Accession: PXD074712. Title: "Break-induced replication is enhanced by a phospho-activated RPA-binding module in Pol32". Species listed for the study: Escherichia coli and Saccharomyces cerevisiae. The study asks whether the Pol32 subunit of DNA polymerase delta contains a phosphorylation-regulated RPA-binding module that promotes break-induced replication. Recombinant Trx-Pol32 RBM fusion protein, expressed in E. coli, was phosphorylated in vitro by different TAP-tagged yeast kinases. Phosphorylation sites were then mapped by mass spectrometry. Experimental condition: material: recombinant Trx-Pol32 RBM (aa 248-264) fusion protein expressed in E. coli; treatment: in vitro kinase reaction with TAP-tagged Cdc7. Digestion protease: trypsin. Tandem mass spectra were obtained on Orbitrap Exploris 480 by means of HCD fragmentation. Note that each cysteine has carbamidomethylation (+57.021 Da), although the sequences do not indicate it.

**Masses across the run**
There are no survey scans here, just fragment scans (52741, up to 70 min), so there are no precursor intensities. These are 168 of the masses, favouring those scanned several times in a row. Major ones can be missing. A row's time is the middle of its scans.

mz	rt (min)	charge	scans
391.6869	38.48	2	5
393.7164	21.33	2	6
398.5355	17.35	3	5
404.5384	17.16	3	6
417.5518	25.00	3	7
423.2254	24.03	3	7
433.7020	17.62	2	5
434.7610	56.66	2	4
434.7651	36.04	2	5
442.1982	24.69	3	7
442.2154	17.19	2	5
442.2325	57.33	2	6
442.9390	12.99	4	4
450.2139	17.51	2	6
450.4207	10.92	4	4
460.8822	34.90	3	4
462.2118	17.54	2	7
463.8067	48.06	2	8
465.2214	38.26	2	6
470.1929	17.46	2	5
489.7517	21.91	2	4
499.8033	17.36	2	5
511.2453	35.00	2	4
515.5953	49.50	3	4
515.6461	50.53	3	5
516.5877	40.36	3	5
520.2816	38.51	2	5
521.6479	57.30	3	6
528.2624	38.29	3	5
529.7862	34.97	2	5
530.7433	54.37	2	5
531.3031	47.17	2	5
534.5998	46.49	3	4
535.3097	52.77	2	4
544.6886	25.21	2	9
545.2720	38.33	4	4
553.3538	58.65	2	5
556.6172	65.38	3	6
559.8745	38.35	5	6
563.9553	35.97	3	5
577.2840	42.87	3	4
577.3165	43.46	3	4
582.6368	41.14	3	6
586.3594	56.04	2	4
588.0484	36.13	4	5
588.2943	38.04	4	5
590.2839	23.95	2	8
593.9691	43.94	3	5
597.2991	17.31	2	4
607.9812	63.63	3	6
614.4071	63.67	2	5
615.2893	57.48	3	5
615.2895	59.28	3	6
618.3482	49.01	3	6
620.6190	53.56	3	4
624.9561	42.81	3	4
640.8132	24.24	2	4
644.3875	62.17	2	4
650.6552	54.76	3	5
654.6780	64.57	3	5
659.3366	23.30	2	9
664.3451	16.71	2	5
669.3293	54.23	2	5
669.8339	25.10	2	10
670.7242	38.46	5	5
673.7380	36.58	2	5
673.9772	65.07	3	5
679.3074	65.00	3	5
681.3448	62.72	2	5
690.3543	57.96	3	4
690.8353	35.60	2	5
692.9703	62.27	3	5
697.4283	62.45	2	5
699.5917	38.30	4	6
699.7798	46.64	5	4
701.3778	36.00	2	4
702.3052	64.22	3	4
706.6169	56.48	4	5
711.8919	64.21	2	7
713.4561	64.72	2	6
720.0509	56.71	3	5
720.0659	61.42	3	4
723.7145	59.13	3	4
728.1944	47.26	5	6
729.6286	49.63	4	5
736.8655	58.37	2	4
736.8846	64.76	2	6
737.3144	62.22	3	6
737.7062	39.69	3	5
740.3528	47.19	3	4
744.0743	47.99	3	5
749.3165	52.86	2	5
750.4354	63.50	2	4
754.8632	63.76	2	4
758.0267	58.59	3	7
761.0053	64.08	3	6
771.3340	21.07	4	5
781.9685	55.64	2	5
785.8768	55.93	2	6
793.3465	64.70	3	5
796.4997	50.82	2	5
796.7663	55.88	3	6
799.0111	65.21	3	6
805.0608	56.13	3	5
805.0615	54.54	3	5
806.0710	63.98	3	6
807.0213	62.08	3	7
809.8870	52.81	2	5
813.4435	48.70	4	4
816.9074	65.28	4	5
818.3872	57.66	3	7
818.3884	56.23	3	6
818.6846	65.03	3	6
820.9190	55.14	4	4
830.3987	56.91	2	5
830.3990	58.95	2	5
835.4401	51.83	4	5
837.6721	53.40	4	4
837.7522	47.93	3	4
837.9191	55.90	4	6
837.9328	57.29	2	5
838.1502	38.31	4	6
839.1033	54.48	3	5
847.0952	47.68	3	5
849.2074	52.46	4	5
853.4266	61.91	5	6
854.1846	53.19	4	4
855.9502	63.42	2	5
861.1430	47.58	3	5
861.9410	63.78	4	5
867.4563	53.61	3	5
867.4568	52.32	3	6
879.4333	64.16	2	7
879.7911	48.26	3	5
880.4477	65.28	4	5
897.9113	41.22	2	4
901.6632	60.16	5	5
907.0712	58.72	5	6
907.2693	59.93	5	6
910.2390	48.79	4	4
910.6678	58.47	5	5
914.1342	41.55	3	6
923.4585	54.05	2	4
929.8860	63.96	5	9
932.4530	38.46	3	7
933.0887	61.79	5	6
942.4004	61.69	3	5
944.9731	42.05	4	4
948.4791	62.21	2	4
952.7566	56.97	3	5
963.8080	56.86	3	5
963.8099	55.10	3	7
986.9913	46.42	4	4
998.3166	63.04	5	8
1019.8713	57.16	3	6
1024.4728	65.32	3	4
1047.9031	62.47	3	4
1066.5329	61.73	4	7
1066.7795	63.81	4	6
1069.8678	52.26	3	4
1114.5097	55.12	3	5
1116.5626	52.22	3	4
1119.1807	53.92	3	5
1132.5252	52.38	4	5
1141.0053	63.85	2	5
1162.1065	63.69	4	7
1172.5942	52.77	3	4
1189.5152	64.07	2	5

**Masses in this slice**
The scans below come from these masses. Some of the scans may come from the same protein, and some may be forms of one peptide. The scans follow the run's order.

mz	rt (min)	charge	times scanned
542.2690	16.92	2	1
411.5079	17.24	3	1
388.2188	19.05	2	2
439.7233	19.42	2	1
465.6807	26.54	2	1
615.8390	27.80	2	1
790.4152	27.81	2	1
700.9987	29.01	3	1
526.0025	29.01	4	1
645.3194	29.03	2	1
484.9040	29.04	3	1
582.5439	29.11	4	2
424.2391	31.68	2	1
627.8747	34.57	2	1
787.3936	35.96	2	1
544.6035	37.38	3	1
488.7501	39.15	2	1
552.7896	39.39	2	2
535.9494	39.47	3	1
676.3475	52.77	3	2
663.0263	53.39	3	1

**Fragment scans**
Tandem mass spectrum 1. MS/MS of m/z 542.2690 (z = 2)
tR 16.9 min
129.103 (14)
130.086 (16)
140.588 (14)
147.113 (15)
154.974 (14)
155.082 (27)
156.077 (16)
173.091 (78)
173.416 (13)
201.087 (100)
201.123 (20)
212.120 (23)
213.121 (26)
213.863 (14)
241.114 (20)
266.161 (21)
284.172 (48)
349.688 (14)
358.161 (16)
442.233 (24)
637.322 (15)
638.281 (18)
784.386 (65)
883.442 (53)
Marked peaks: 147.113 = y1 +K | 284.172 = y2 +H | 784.386 = y6 | 442.233 = y7²⁺ +V | 201.087 = b2 +AE | 129.103 = y1-H2O | 130.086 = y1-NH3 | 266.161 = y2-H2O | 173.091 = a2 | 358.161 = internal EVE
Best candidate: AEVEELEHK
Reliability: 98%
Source protein: ATP-dependent RNA helicase HrpA (hrpA, P43329)

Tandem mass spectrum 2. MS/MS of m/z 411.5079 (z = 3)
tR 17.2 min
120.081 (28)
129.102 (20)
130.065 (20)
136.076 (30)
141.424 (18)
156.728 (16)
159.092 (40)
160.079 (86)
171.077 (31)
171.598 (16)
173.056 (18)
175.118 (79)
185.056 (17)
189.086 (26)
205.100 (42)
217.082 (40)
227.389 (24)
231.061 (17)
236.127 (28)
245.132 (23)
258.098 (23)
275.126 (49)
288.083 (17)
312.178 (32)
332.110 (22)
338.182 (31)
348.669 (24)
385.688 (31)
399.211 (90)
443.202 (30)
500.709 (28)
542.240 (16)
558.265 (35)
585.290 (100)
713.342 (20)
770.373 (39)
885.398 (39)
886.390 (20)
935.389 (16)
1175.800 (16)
Marked peaks: 175.118 = y1 +R | 312.178 = y2 +H | 399.211 = y3 +S | 585.290 = y4 +W | 713.342 = y5 +Q | 770.373 = y6 +G | 385.688 = y6²⁺ | 885.398 = y7 +D | 443.202 = y7²⁺ | 500.709 = y8²⁺ +D | 348.669 = y5-NH3²⁺ | 542.240 = y9-H2O²⁺ | 205.100 = a2 | 173.056 = internal DG | 189.086 = internal TD-CO | 217.082 = internal TD | 231.061 = internal DD | 288.083 = internal DDG | 332.110 = internal TDD | 159.092 = Imm-W
Best candidate: MTDDGQWSHR
Reliability: 99%
Source protein: Ribosomal small subunit pseudouridine synthase A (rsuA, P0AA45)

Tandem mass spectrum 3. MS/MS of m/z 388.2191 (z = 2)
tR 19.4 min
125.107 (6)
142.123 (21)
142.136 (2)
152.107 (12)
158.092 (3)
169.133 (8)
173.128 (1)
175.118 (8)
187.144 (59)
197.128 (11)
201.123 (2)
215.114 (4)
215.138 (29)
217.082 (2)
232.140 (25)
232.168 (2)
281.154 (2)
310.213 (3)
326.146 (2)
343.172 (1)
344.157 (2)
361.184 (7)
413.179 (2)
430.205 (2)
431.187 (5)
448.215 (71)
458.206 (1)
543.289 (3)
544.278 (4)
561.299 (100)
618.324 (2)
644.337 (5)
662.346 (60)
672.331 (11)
Marked peaks: 175.118 = y1 +R | 232.140 = y2 +G | 361.184 = y3 +E | 448.215 = y4 +S | 561.299 = y5 +I | 281.154 = y5²⁺ | 662.346 = y6 +T | 215.138 = b2 +LT | 158.092 = y1-NH3 | 215.114 = y2-NH3 | 343.172 = y3-H2O | 344.157 = y3-NH3 | 430.205 = y4-H2O | 431.187 = y4-NH3 | 543.289 = y5-H2O | 644.337 = y6-H2O | 197.128 = b2-H2O | 310.213 = b3-H2O | 187.144 = a2 | 173.128 = internal IS-CO | 201.123 = internal IS | 217.082 = internal SE
Best candidate: LTISEGR
Reliability: 99%
Source protein: Ribosomal small subunit pseudouridine synthase A (rsuA, P0AA45)

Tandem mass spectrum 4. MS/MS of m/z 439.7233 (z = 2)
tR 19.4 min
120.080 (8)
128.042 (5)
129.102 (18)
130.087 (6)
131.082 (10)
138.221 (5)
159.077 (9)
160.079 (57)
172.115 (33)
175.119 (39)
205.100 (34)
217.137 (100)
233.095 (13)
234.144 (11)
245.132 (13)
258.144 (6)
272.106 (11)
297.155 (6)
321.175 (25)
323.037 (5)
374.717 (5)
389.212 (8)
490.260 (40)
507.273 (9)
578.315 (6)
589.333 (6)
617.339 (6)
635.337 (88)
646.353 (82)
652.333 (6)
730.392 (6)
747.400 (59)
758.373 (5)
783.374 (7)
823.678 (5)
Marked peaks: 175.119 = y1 +R | 389.212 = y3 +VD | 490.260 = y4 +T | 589.333 = y5 +V | 646.353 = y6 +G | 747.400 = y7 +T | 233.095 = b2 +MT | 272.106 = b3-H2O | 205.100 = a2 | 258.144 = internal TGV
Best candidate: MTGVTVDR
Reliability: 99%
Source protein: ATP-dependent RNA helicase HrpA (hrpA, P43329)

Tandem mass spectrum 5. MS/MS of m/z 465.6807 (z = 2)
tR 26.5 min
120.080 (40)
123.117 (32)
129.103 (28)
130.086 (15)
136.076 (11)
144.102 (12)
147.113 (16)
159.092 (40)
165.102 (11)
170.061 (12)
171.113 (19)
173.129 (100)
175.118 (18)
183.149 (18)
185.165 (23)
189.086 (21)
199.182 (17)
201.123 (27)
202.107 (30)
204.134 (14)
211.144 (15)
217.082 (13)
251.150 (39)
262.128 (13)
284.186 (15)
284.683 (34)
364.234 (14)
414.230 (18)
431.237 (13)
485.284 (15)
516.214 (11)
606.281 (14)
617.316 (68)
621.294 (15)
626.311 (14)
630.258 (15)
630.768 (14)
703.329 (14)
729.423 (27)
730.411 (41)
Marked peaks: -
Best candidate: unknown

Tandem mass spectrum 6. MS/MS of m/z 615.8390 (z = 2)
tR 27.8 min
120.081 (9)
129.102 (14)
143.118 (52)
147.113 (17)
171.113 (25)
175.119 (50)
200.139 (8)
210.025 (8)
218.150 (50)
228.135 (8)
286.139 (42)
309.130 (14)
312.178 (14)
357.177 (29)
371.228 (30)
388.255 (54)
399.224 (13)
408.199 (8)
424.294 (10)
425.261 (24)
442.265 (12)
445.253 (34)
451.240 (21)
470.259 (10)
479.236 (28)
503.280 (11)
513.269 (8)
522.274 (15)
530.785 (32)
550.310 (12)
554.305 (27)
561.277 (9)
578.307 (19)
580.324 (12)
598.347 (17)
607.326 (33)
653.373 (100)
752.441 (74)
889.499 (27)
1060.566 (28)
Marked peaks: 175.119 = y1 +R | 312.178 = y2 +H | 425.261 = y3 +L | 554.305 = y4 +E | 653.373 = y5 +V | 752.441 = y6 +V | 889.499 = y7 +H | 445.253 = y7²⁺ | 1060.566 = y9 +GN | 530.785 = y9²⁺ | 580.324 = y10²⁺ +V | 171.113 = b2 +AV | 228.135 = b3 +G | 479.236 = b5 +NH | 578.307 = b6 +V | 522.274 = y9-NH3²⁺ | 561.277 = b6-NH3 | 143.118 = a2 | 200.139 = a3 | 451.240 = a5 | 550.310 = a6 | 607.326 = p-NH3²⁺ | 309.130 = internal GNH | 408.199 = internal VGNH
Best candidate: AVGNHVVELHR
Reliability: 99%
Source protein: Ribosomal small subunit pseudouridine synthase A (rsuA, P0AA45)

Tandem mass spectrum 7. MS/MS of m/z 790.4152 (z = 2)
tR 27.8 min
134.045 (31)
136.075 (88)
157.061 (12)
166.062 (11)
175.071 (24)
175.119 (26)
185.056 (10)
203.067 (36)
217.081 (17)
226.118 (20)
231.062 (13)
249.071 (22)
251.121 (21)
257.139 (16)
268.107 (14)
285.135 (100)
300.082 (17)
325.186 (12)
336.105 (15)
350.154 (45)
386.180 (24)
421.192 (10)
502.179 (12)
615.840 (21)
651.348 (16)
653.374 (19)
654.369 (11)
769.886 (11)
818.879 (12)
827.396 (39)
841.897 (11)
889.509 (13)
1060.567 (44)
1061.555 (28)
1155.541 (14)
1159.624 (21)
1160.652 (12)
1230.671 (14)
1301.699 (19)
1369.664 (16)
Against scan 6, this peptide measures about 349.15 Da heavier. Recurring here: that scan's y1, y5, y7 and y9.
Marked peaks: 175.119 = y1 +R | 653.374 = y5 | 889.509 = y7 +HV | 1060.567 = y9 +GN | 1159.624 = y10 +V | 1230.671 = y11 +A | 615.840 = y11²⁺ | 1301.699 = y12 +A | 651.348 = y12²⁺ | 350.154 = b3 +MFA | 421.192 = b4 +A | 251.121 = a2
Best candidate: MFAAVGNHVVELHR
Reliability: 99%
Source protein: Ribosomal small subunit pseudouridine synthase A (rsuA, P0AA45)

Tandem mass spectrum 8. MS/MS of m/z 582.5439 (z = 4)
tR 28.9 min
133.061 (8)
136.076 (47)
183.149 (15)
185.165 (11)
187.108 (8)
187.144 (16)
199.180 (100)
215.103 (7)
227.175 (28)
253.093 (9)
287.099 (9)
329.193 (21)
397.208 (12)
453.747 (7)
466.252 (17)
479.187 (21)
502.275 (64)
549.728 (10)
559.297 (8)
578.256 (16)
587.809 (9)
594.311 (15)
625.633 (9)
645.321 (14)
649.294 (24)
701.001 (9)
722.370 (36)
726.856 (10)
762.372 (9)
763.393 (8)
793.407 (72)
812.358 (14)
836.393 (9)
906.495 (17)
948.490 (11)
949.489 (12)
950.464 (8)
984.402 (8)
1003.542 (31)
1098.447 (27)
Marked peaks: 329.193 = y3 +GPR | 466.252 = y4 +H | 594.311 = y5 +Q | 722.370 = y6 +Q | 793.407 = y7 +A | 397.208 = y7²⁺ | 906.495 = y8 +L | 453.747 = y8²⁺ | 1003.542 = y9 +P | 502.275 = y9²⁺ | 559.297 = y10²⁺ +N | 587.809 = y11²⁺ +G | 645.321 = y12²⁺ +D | 726.856 = y13²⁺ +Y | 762.372 = y14²⁺ +A | 625.633 = y17³⁺ +HDV | 701.001 = y19³⁺ +PE | 227.175 = b2 +LL | 199.180 = a2 | 187.108 = internal DV-CO | 215.103 = internal DV | 253.093 = internal HD | 287.099 = internal DGN | 479.187 = internal PEHD | 578.256 = internal PEHDV | 649.294 = internal PEHDVA | 136.076 = Imm-Y
Best candidate: LLPEHDVAYDGNPLAQQHGPR
Reliability: 99%
Source protein: Ribosomal small subunit pseudouridine synthase A (rsuA, P0AA45)

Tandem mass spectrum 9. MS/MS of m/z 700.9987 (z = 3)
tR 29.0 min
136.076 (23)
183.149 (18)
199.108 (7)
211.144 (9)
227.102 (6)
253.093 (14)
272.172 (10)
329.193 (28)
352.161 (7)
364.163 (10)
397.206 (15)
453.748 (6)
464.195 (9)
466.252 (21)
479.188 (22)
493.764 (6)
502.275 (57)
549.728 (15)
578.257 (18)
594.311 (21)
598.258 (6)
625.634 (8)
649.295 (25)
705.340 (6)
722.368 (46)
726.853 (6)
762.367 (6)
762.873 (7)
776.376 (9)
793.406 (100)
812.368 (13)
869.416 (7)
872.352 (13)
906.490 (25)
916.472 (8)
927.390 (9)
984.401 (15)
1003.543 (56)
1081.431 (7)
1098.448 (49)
Relative to scan 8, the neutral mass is about 226.17 Da lighter. The peaks in common include that scan's y7²⁺, y8, y8²⁺, y9, y9²⁺, y13²⁺, y14²⁺ and y17³⁺.
Marked peaks: 272.172 = y2 +PR | 329.193 = y3 +G | 466.252 = y4 +H | 594.311 = y5 +Q | 722.368 = y6 +Q | 793.406 = y7 +A | 397.206 = y7²⁺ | 906.490 = y8 +L | 453.748 = y8²⁺ | 1003.543 = y9 +P | 502.275 = y9²⁺ | 726.853 = y13²⁺ | 762.367 = y14²⁺ +A | 869.416 = y16²⁺ +DV | 625.634 = y17³⁺ +H | 227.102 = b2 +PE | 364.163 = b3 +H | 479.188 = b4 +D | 578.257 = b5 +V | 649.295 = b6 +A | 927.390 = b8 +YD | 464.195 = b8²⁺ | 984.401 = b9 +G | 1098.448 = b10 +N | 549.728 = b10²⁺ | 598.258 = b11²⁺ +P | 705.340 = y6-NH3 | 776.376 = y7-NH3 | 493.764 = y9-NH3²⁺ | 1081.431 = b10-NH3 | 199.108 = a2 | 183.149 = internal PL-CO | 211.144 = internal PL | 253.093 = internal HD | 352.161 = internal HDV | 136.076 = Imm-Y | 762.873 = y14²⁺+i
Best candidate: PEHDVAYDGNPLAQQHGPR
Reliability: 99%
Source protein: Ribosomal small subunit pseudouridine synthase A (rsuA, P0AA45)

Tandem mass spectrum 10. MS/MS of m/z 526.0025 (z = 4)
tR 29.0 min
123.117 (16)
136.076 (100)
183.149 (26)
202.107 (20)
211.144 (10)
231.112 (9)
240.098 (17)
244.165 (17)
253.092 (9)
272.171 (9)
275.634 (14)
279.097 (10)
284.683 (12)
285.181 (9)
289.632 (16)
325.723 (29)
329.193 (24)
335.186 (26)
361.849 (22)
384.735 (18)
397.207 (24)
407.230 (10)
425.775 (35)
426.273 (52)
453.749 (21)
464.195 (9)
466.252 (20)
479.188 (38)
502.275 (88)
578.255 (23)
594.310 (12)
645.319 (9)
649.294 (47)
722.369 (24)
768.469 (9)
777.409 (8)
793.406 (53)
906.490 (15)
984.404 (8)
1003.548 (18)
The same neutral mass as scan 9, at another charge and at about the same time. Recurring here: that scan's y5, y6, y7, y7²⁺, y8, y8²⁺, y9 and y9²⁺.
Marked peaks: 272.171 = y2 +PR | 329.193 = y3 +G | 466.252 = y4 +H | 594.310 = y5 +Q | 722.369 = y6 +Q | 793.406 = y7 +A | 397.207 = y7²⁺ | 906.490 = y8 +L | 453.749 = y8²⁺ | 1003.548 = y9 +P | 502.275 = y9²⁺ | 335.186 = y9³⁺ | 645.319 = y12²⁺ +DGN | 479.188 = b4 | 240.098 = b4²⁺ | 578.255 = b5 +V | 289.632 = b5²⁺ | 649.294 = b6 +A | 464.195 = b8²⁺ +YD | 984.404 = b9 +G | 183.149 = internal PL-CO | 211.144 = internal PL | 253.092 = internal HD | 279.097 = internal YD | 136.076 = Imm-Y
Best candidate: PEHDVAYDGNPLAQQHGPR
Reliability: 99%
Source protein: Ribosomal small subunit pseudouridine synthase A (rsuA, P0AA45)

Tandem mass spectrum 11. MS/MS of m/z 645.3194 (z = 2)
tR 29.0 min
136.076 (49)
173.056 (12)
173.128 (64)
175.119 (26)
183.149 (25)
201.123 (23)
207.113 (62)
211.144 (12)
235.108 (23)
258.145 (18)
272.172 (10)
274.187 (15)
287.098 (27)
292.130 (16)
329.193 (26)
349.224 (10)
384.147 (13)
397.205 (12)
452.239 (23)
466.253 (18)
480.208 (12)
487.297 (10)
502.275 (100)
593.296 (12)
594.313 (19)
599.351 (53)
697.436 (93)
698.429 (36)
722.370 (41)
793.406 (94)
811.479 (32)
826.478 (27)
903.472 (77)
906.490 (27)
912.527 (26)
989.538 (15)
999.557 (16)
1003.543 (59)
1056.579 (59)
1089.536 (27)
Relative to scan 9, this peptide measures about 811.35 Da lighter. Shared peaks include scan 9's y4, y5, y6, y7, y7²⁺, y8, y9 and y9²⁺. Moved by the same mass: scan 9's b9 to 173.056 (b2 here), b10 to 287.098 (b3 here).
Marked peaks: 175.119 = y1 +R | 272.172 = y2 +P | 329.193 = y3 +G | 466.253 = y4 +H | 594.313 = y5 +Q | 722.370 = y6 +Q | 793.406 = y7 +A | 397.205 = y7²⁺ | 906.490 = y8 +L | 1003.543 = y9 +P | 502.275 = y9²⁺ | 173.056 = b2 +DG | 287.098 = b3 +N | 384.147 = b4 +P | 480.208 = b5-NH3
Best candidate: DGNPLAQQHGPR
Reliability: 99%
Source protein: Ribosomal small subunit pseudouridine synthase A (rsuA, P0AA45)

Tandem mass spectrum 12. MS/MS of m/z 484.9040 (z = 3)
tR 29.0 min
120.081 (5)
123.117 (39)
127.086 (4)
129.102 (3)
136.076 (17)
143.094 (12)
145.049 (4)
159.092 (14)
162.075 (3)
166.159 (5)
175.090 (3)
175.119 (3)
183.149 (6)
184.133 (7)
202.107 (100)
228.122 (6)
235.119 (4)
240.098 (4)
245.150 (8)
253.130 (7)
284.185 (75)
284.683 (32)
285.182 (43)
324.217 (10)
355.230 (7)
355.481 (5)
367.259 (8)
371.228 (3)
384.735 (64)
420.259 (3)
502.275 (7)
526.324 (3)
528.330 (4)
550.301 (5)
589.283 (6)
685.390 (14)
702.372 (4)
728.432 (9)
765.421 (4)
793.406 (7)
Marked peaks: 175.119 = y1 +R | 793.406 = y7 | 502.275 = y9²⁺ +PL | 136.076 = Imm-Y
Best candidate: YDGNPLAQQHGPR
Reliability: 40%
Source protein: Ribosomal small subunit pseudouridine synthase A (rsuA, P0AA45), if the peptide is right

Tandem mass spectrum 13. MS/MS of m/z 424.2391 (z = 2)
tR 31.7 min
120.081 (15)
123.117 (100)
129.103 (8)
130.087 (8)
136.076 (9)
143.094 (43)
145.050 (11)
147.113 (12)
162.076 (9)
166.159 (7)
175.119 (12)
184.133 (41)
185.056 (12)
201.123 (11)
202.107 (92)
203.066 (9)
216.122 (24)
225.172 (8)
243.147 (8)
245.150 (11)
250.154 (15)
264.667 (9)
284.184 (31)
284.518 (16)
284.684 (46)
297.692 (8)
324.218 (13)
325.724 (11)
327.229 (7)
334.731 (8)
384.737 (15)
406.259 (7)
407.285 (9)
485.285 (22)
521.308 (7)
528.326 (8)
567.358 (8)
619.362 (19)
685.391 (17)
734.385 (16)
Marked peaks: 175.119 = y1 +R | 619.362 = y5 | 734.385 = y6 +D | 201.123 = a2
Best candidate: LDSLMLR
Reliability: 90%
Source protein: ATP-dependent RNA helicase HrpA (hrpA, P43329)

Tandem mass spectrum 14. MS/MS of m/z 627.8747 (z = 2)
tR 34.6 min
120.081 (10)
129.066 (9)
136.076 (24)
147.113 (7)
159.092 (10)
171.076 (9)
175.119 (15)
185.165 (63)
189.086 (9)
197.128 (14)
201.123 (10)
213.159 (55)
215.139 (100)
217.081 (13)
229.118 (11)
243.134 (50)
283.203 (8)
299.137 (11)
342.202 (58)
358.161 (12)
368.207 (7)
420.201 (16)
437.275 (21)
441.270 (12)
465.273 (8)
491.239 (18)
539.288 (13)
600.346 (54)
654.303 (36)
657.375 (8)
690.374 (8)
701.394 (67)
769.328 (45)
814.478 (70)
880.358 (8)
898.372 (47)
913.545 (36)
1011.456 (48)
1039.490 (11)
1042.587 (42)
Marked peaks: 175.119 = y1 +R | 600.346 = y5 | 701.394 = y6 +T | 814.478 = y7 +I | 913.545 = y8 +V | 1042.587 = y9 +E | 213.159 = b2 +VL | 342.202 = b3 +E | 441.270 = b4 +V | 185.165 = a2 | 197.128 = internal IT-H2O | 201.123 = internal EV-CO | 215.139 = internal IT | 229.118 = internal EV | 243.134 = internal LE
Best candidate: VLEVITPTQVR
Reliability: 99%
Source protein: Ribosomal small subunit pseudouridine synthase A (rsuA, P0AA45)

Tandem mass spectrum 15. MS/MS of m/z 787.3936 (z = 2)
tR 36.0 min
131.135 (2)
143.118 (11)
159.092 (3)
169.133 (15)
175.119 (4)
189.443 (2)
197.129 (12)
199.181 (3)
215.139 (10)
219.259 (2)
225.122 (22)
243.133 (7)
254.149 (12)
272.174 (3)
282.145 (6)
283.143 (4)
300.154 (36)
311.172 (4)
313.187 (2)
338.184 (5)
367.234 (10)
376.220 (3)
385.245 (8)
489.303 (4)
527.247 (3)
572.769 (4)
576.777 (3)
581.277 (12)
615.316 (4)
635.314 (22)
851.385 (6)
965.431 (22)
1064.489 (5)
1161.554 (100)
Marked peaks: 175.119 = y1 +R | 338.184 = y2 +Y | 635.314 = y5 +PAE | 851.385 = y7 +SE | 965.431 = y8 +N | 1064.489 = y9 +V | 1161.554 = y10 +P | 581.277 = y10²⁺ | 243.133 = b2 +EL | 300.154 = b3 +G | 572.769 = y10-NH3²⁺ | 225.122 = b2-H2O | 282.145 = b3-H2O | 215.139 = a2 | 169.133 = internal PV-CO | 197.129 = internal PV | 311.172 = internal PVN | 367.234 = internal GIPV | 527.247 = internal PVNSE
Best candidate: ELGIPVNSEPAEYR
Reliability: 99%
Source protein: ATP-dependent RNA helicase HrpA (hrpA, P43329)

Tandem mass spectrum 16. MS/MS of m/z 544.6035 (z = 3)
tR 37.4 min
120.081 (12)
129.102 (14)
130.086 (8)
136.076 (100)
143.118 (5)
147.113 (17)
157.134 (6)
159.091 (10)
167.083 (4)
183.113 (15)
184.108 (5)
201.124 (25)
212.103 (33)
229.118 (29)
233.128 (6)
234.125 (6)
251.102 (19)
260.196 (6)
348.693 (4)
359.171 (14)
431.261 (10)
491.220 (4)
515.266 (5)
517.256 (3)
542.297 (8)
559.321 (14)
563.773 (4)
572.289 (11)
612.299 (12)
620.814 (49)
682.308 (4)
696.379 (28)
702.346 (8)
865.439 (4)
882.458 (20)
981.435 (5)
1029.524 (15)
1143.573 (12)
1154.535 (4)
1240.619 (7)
Marked peaks: 147.113 = y1 +K | 260.196 = y2 +L | 431.261 = y4 +GN | 559.321 = y5 +Q | 696.379 = y6 +H | 348.693 = y6²⁺ | 882.458 = y7 +W | 1029.524 = y8 +F | 515.266 = y8²⁺ | 1143.573 = y9 +N | 572.289 = y9²⁺ | 1240.619 = y10 +P | 620.814 = y10²⁺ | 702.346 = y11²⁺ +Y | 229.118 = b2 +LD | 129.102 = y1-H2O | 130.086 = y1-NH3 | 542.297 = y5-NH3 | 865.439 = y7-NH3 | 563.773 = y9-NH3²⁺ | 612.299 = y10-NH3²⁺ | 201.124 = a2 | 184.108 = internal PN-CO | 212.103 = internal PN | 359.171 = internal PNF | 682.308 = internal PNFWH | 120.081 = Imm-F | 136.076 = Imm-Y | 159.091 = Imm-W
Best candidate: LDYPNFWHQGNLK
Reliability: 99%
Source protein: ATP-dependent RNA helicase HrpA (hrpA, P43329)

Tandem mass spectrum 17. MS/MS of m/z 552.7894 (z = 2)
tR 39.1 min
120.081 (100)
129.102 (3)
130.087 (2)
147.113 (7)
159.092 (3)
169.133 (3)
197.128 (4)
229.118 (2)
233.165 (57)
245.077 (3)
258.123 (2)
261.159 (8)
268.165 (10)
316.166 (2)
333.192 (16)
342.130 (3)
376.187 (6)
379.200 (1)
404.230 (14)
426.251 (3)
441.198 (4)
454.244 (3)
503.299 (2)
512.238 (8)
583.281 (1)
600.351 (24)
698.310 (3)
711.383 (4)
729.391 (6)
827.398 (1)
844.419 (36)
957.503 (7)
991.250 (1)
Marked peaks: 147.113 = y1 +K | 333.192 = y2 +W | 404.230 = y3 +A | 503.299 = y4 +V | 600.351 = y5 +P | 729.391 = y6 +E | 844.419 = y7 +D | 957.503 = y8 +L | 261.159 = b2 +FL | 376.187 = b3 +D | 129.102 = y1-H2O | 130.087 = y1-NH3 | 316.166 = y2-NH3 | 711.383 = y6-H2O | 827.398 = y7-NH3 | 233.165 = a2 | 169.133 = internal PV-CO | 197.128 = internal PV | 229.118 = internal LD | 245.077 = internal DE | 258.123 = internal AW | 268.165 = internal PVA | 342.130 = internal DEP | 441.198 = internal DEPV | 454.244 = internal PVAW | 120.081 = Imm-F | 159.092 = Imm-W
Best candidate: FLDEPVAWK
Reliability: 99%
Source protein: Ribosomal small subunit pseudouridine synthase A (rsuA, P0AA45)

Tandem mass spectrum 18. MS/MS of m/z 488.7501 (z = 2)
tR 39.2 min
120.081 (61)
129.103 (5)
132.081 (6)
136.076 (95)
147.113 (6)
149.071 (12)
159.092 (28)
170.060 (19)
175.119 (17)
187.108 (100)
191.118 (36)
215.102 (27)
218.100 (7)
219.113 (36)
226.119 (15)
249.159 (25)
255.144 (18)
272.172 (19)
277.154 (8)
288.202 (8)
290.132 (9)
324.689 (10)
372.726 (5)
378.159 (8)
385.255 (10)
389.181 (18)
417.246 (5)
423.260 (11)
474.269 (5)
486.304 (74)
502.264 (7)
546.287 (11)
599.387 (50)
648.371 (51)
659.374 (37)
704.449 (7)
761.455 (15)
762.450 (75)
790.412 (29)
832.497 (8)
Marked peaks: 175.119 = y1 +R | 288.202 = y2 +L | 417.246 = y3 +E | 546.287 = y4 +E | 659.374 = y5 +I | 790.412 = y6 +M | 290.132 = a2 | 159.092 = Imm-W
Best candidate: WMIEELR
Reliability: 90%
Source protein: ATP-dependent RNA helicase HrpA (hrpA, P43329)

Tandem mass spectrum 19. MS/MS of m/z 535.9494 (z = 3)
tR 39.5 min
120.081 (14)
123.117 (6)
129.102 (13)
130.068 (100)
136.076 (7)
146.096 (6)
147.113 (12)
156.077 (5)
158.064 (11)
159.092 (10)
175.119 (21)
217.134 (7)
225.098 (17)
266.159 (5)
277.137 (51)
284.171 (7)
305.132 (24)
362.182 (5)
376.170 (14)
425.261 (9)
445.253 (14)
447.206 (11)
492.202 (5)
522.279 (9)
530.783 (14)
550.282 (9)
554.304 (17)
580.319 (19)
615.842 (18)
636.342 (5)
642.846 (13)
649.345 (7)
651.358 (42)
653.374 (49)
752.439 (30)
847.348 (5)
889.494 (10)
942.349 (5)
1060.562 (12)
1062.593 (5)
Compared with scan 7, the neutral mass is about 26.01 Da heavier. Recurring here: scan 7's y1, y5, y7, y9, y11²⁺ and y12²⁺. Moved by the same mass: scan 7's b3 to 376.170, b4 to 447.206.
Marked peaks: 175.119 = y1 +R | 425.261 = y3 +LH | 554.304 = y4 +E | 653.374 = y5 +V | 752.439 = y6 +V | 889.494 = y7 +H | 445.253 = y7²⁺ | 1060.562 = y9 +GN | 530.783 = y9²⁺ | 580.319 = y10²⁺ +V | 615.842 = y11²⁺ +A | 651.358 = y12²⁺ +A | 158.064 = b1 +(+26)-M | 305.132 = b2 +F | 376.170 = b3 +A | 447.206 = b4 +A | 636.342 = y5-NH3 | 522.279 = y9-NH3²⁺ | 642.846 = y12-NH3²⁺ | 130.068 = a1 | 277.137 = a2 | 120.081 = Imm-F
Best candidate: (+26)-MFAAVGNHVVELHR
Reliability: 85%
Source protein: Ribosomal small subunit pseudouridine synthase A (rsuA, P0AA45)

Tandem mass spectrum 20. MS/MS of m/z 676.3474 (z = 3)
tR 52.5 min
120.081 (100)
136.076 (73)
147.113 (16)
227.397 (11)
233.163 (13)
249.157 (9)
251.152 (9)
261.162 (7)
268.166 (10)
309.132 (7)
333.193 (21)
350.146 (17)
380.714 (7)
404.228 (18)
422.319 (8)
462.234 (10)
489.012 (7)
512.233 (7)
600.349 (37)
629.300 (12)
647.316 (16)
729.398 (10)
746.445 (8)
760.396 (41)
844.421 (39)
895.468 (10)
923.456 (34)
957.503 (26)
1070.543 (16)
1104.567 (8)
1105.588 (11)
Relative to scan 17, this peptide measures about 922.46 Da heavier. Shared peaks include scan 17's y1, y2, y3, y5, y6, y7 and y8.
Marked peaks: 147.113 = y1 +K | 333.193 = y2 +W | 404.228 = y3 +A | 600.349 = y5 +PV | 729.398 = y6 +E | 844.421 = y7 +D | 957.503 = y8 +L | 1104.567 = y9 +F | 350.146 = b3 +PDH | 647.316 = b6 +PTV | 760.396 = b7 +L | 923.456 = b8 +Y | 462.234 = b8²⁺ | 1070.543 = b9 +F | 629.300 = b6-H2O | 895.468 = a8 | 233.163 = internal FL-CO | 261.162 = internal FL | 268.166 = internal PVA | 120.081 = Imm-F | 136.076 = Imm-Y
Best candidate: PDHPTVLYFLDEPVAWK
Reliability: 99%
Source protein: Ribosomal small subunit pseudouridine synthase A (rsuA, P0AA45)

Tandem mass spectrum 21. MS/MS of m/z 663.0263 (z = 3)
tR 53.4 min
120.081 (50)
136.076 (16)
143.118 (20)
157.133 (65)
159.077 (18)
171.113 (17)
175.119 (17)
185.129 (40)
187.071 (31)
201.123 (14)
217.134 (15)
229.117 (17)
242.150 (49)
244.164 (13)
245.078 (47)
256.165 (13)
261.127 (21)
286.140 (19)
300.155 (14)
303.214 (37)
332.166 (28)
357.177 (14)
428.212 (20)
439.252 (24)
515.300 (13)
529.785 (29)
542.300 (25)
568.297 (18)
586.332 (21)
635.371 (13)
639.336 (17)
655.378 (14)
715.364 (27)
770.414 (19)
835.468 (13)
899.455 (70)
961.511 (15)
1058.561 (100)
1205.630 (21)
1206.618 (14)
Marked peaks: 175.119 = y1 +R | 303.214 = y2 +K | 515.300 = y4 +PD | 586.332 = y5 +A | 961.511 = y8 +FVE | 1058.561 = y9 +P | 529.785 = y9²⁺ | 1205.630 = y10 +F | 185.129 = b2 +AL | 242.150 = b3 +G | 157.133 = a2 | 143.118 = internal LG-CO | 171.113 = internal LG | 201.123 = internal DI-CO | 229.117 = internal DI | 256.165 = internal IAA | 286.140 = internal LGD | 300.155 = internal DIA | 357.177 = internal GDIA | 120.081 = Imm-F
Best candidate: ALGLGDIAAFPFVEAPDKR
Reliability: 99%
Source protein: ATP-dependent RNA helicase HrpA (hrpA, P43329)

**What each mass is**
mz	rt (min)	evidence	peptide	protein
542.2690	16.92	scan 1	AEVEELEHK	hrpA
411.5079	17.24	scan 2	MTDDGQWSHR	rsuA
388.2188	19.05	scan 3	LTISEGR	rsuA
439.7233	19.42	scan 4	MTGVTVDR	hrpA
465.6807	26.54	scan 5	unlabelled	-
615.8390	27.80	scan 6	AVGNHVVELHR	rsuA
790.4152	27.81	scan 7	MFAAVGNHVVELHR	rsuA
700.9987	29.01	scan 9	PEHDVAYDGNPLAQQHGPR	rsuA
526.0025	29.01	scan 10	PEHDVAYDGNPLAQQHGPR	rsuA
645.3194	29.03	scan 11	DGNPLAQQHGPR	rsuA
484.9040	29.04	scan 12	YDGNPLAQQHGPR (only a guess)	rsuA, if the peptide is right
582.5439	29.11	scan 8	LLPEHDVAYDGNPLAQQHGPR	rsuA
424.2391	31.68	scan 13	LDSLMLR	hrpA
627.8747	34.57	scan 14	VLEVITPTQVR	rsuA
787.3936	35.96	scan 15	ELGIPVNSEPAEYR	hrpA
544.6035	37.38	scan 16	LDYPNFWHQGNLK	hrpA
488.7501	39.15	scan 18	WMIEELR	hrpA
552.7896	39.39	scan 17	FLDEPVAWK	rsuA
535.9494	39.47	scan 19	(+26)-MFAAVGNHVVELHR	rsuA
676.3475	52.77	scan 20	PDHPTVLYFLDEPVAWK	rsuA
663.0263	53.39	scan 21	ALGLGDIAAFPFVEAPDKR	hrpA

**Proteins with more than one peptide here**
- Scans 1, 4, 13, 15, 16, 18 and 21: 7 peptides of ATP-dependent RNA helicase HrpA (hrpA, P43329). These scans cover residues 16-22, 442-460, 607-620, 774-782, 846-858, 950-957 and 1266-1272 of its 1300 residues.
- Scans 2, 3, 6, 7, 8, 9, 10, 11, 14, 17, 19 and 20: 10 peptides of Ribosomal small subunit pseudouridine synthase A (rsuA, P0AA45). These scans cover residues 41-61, 78-94, 111-120, 165-182 and 189-202 of its 231 residues. Scan 12 may belong here too.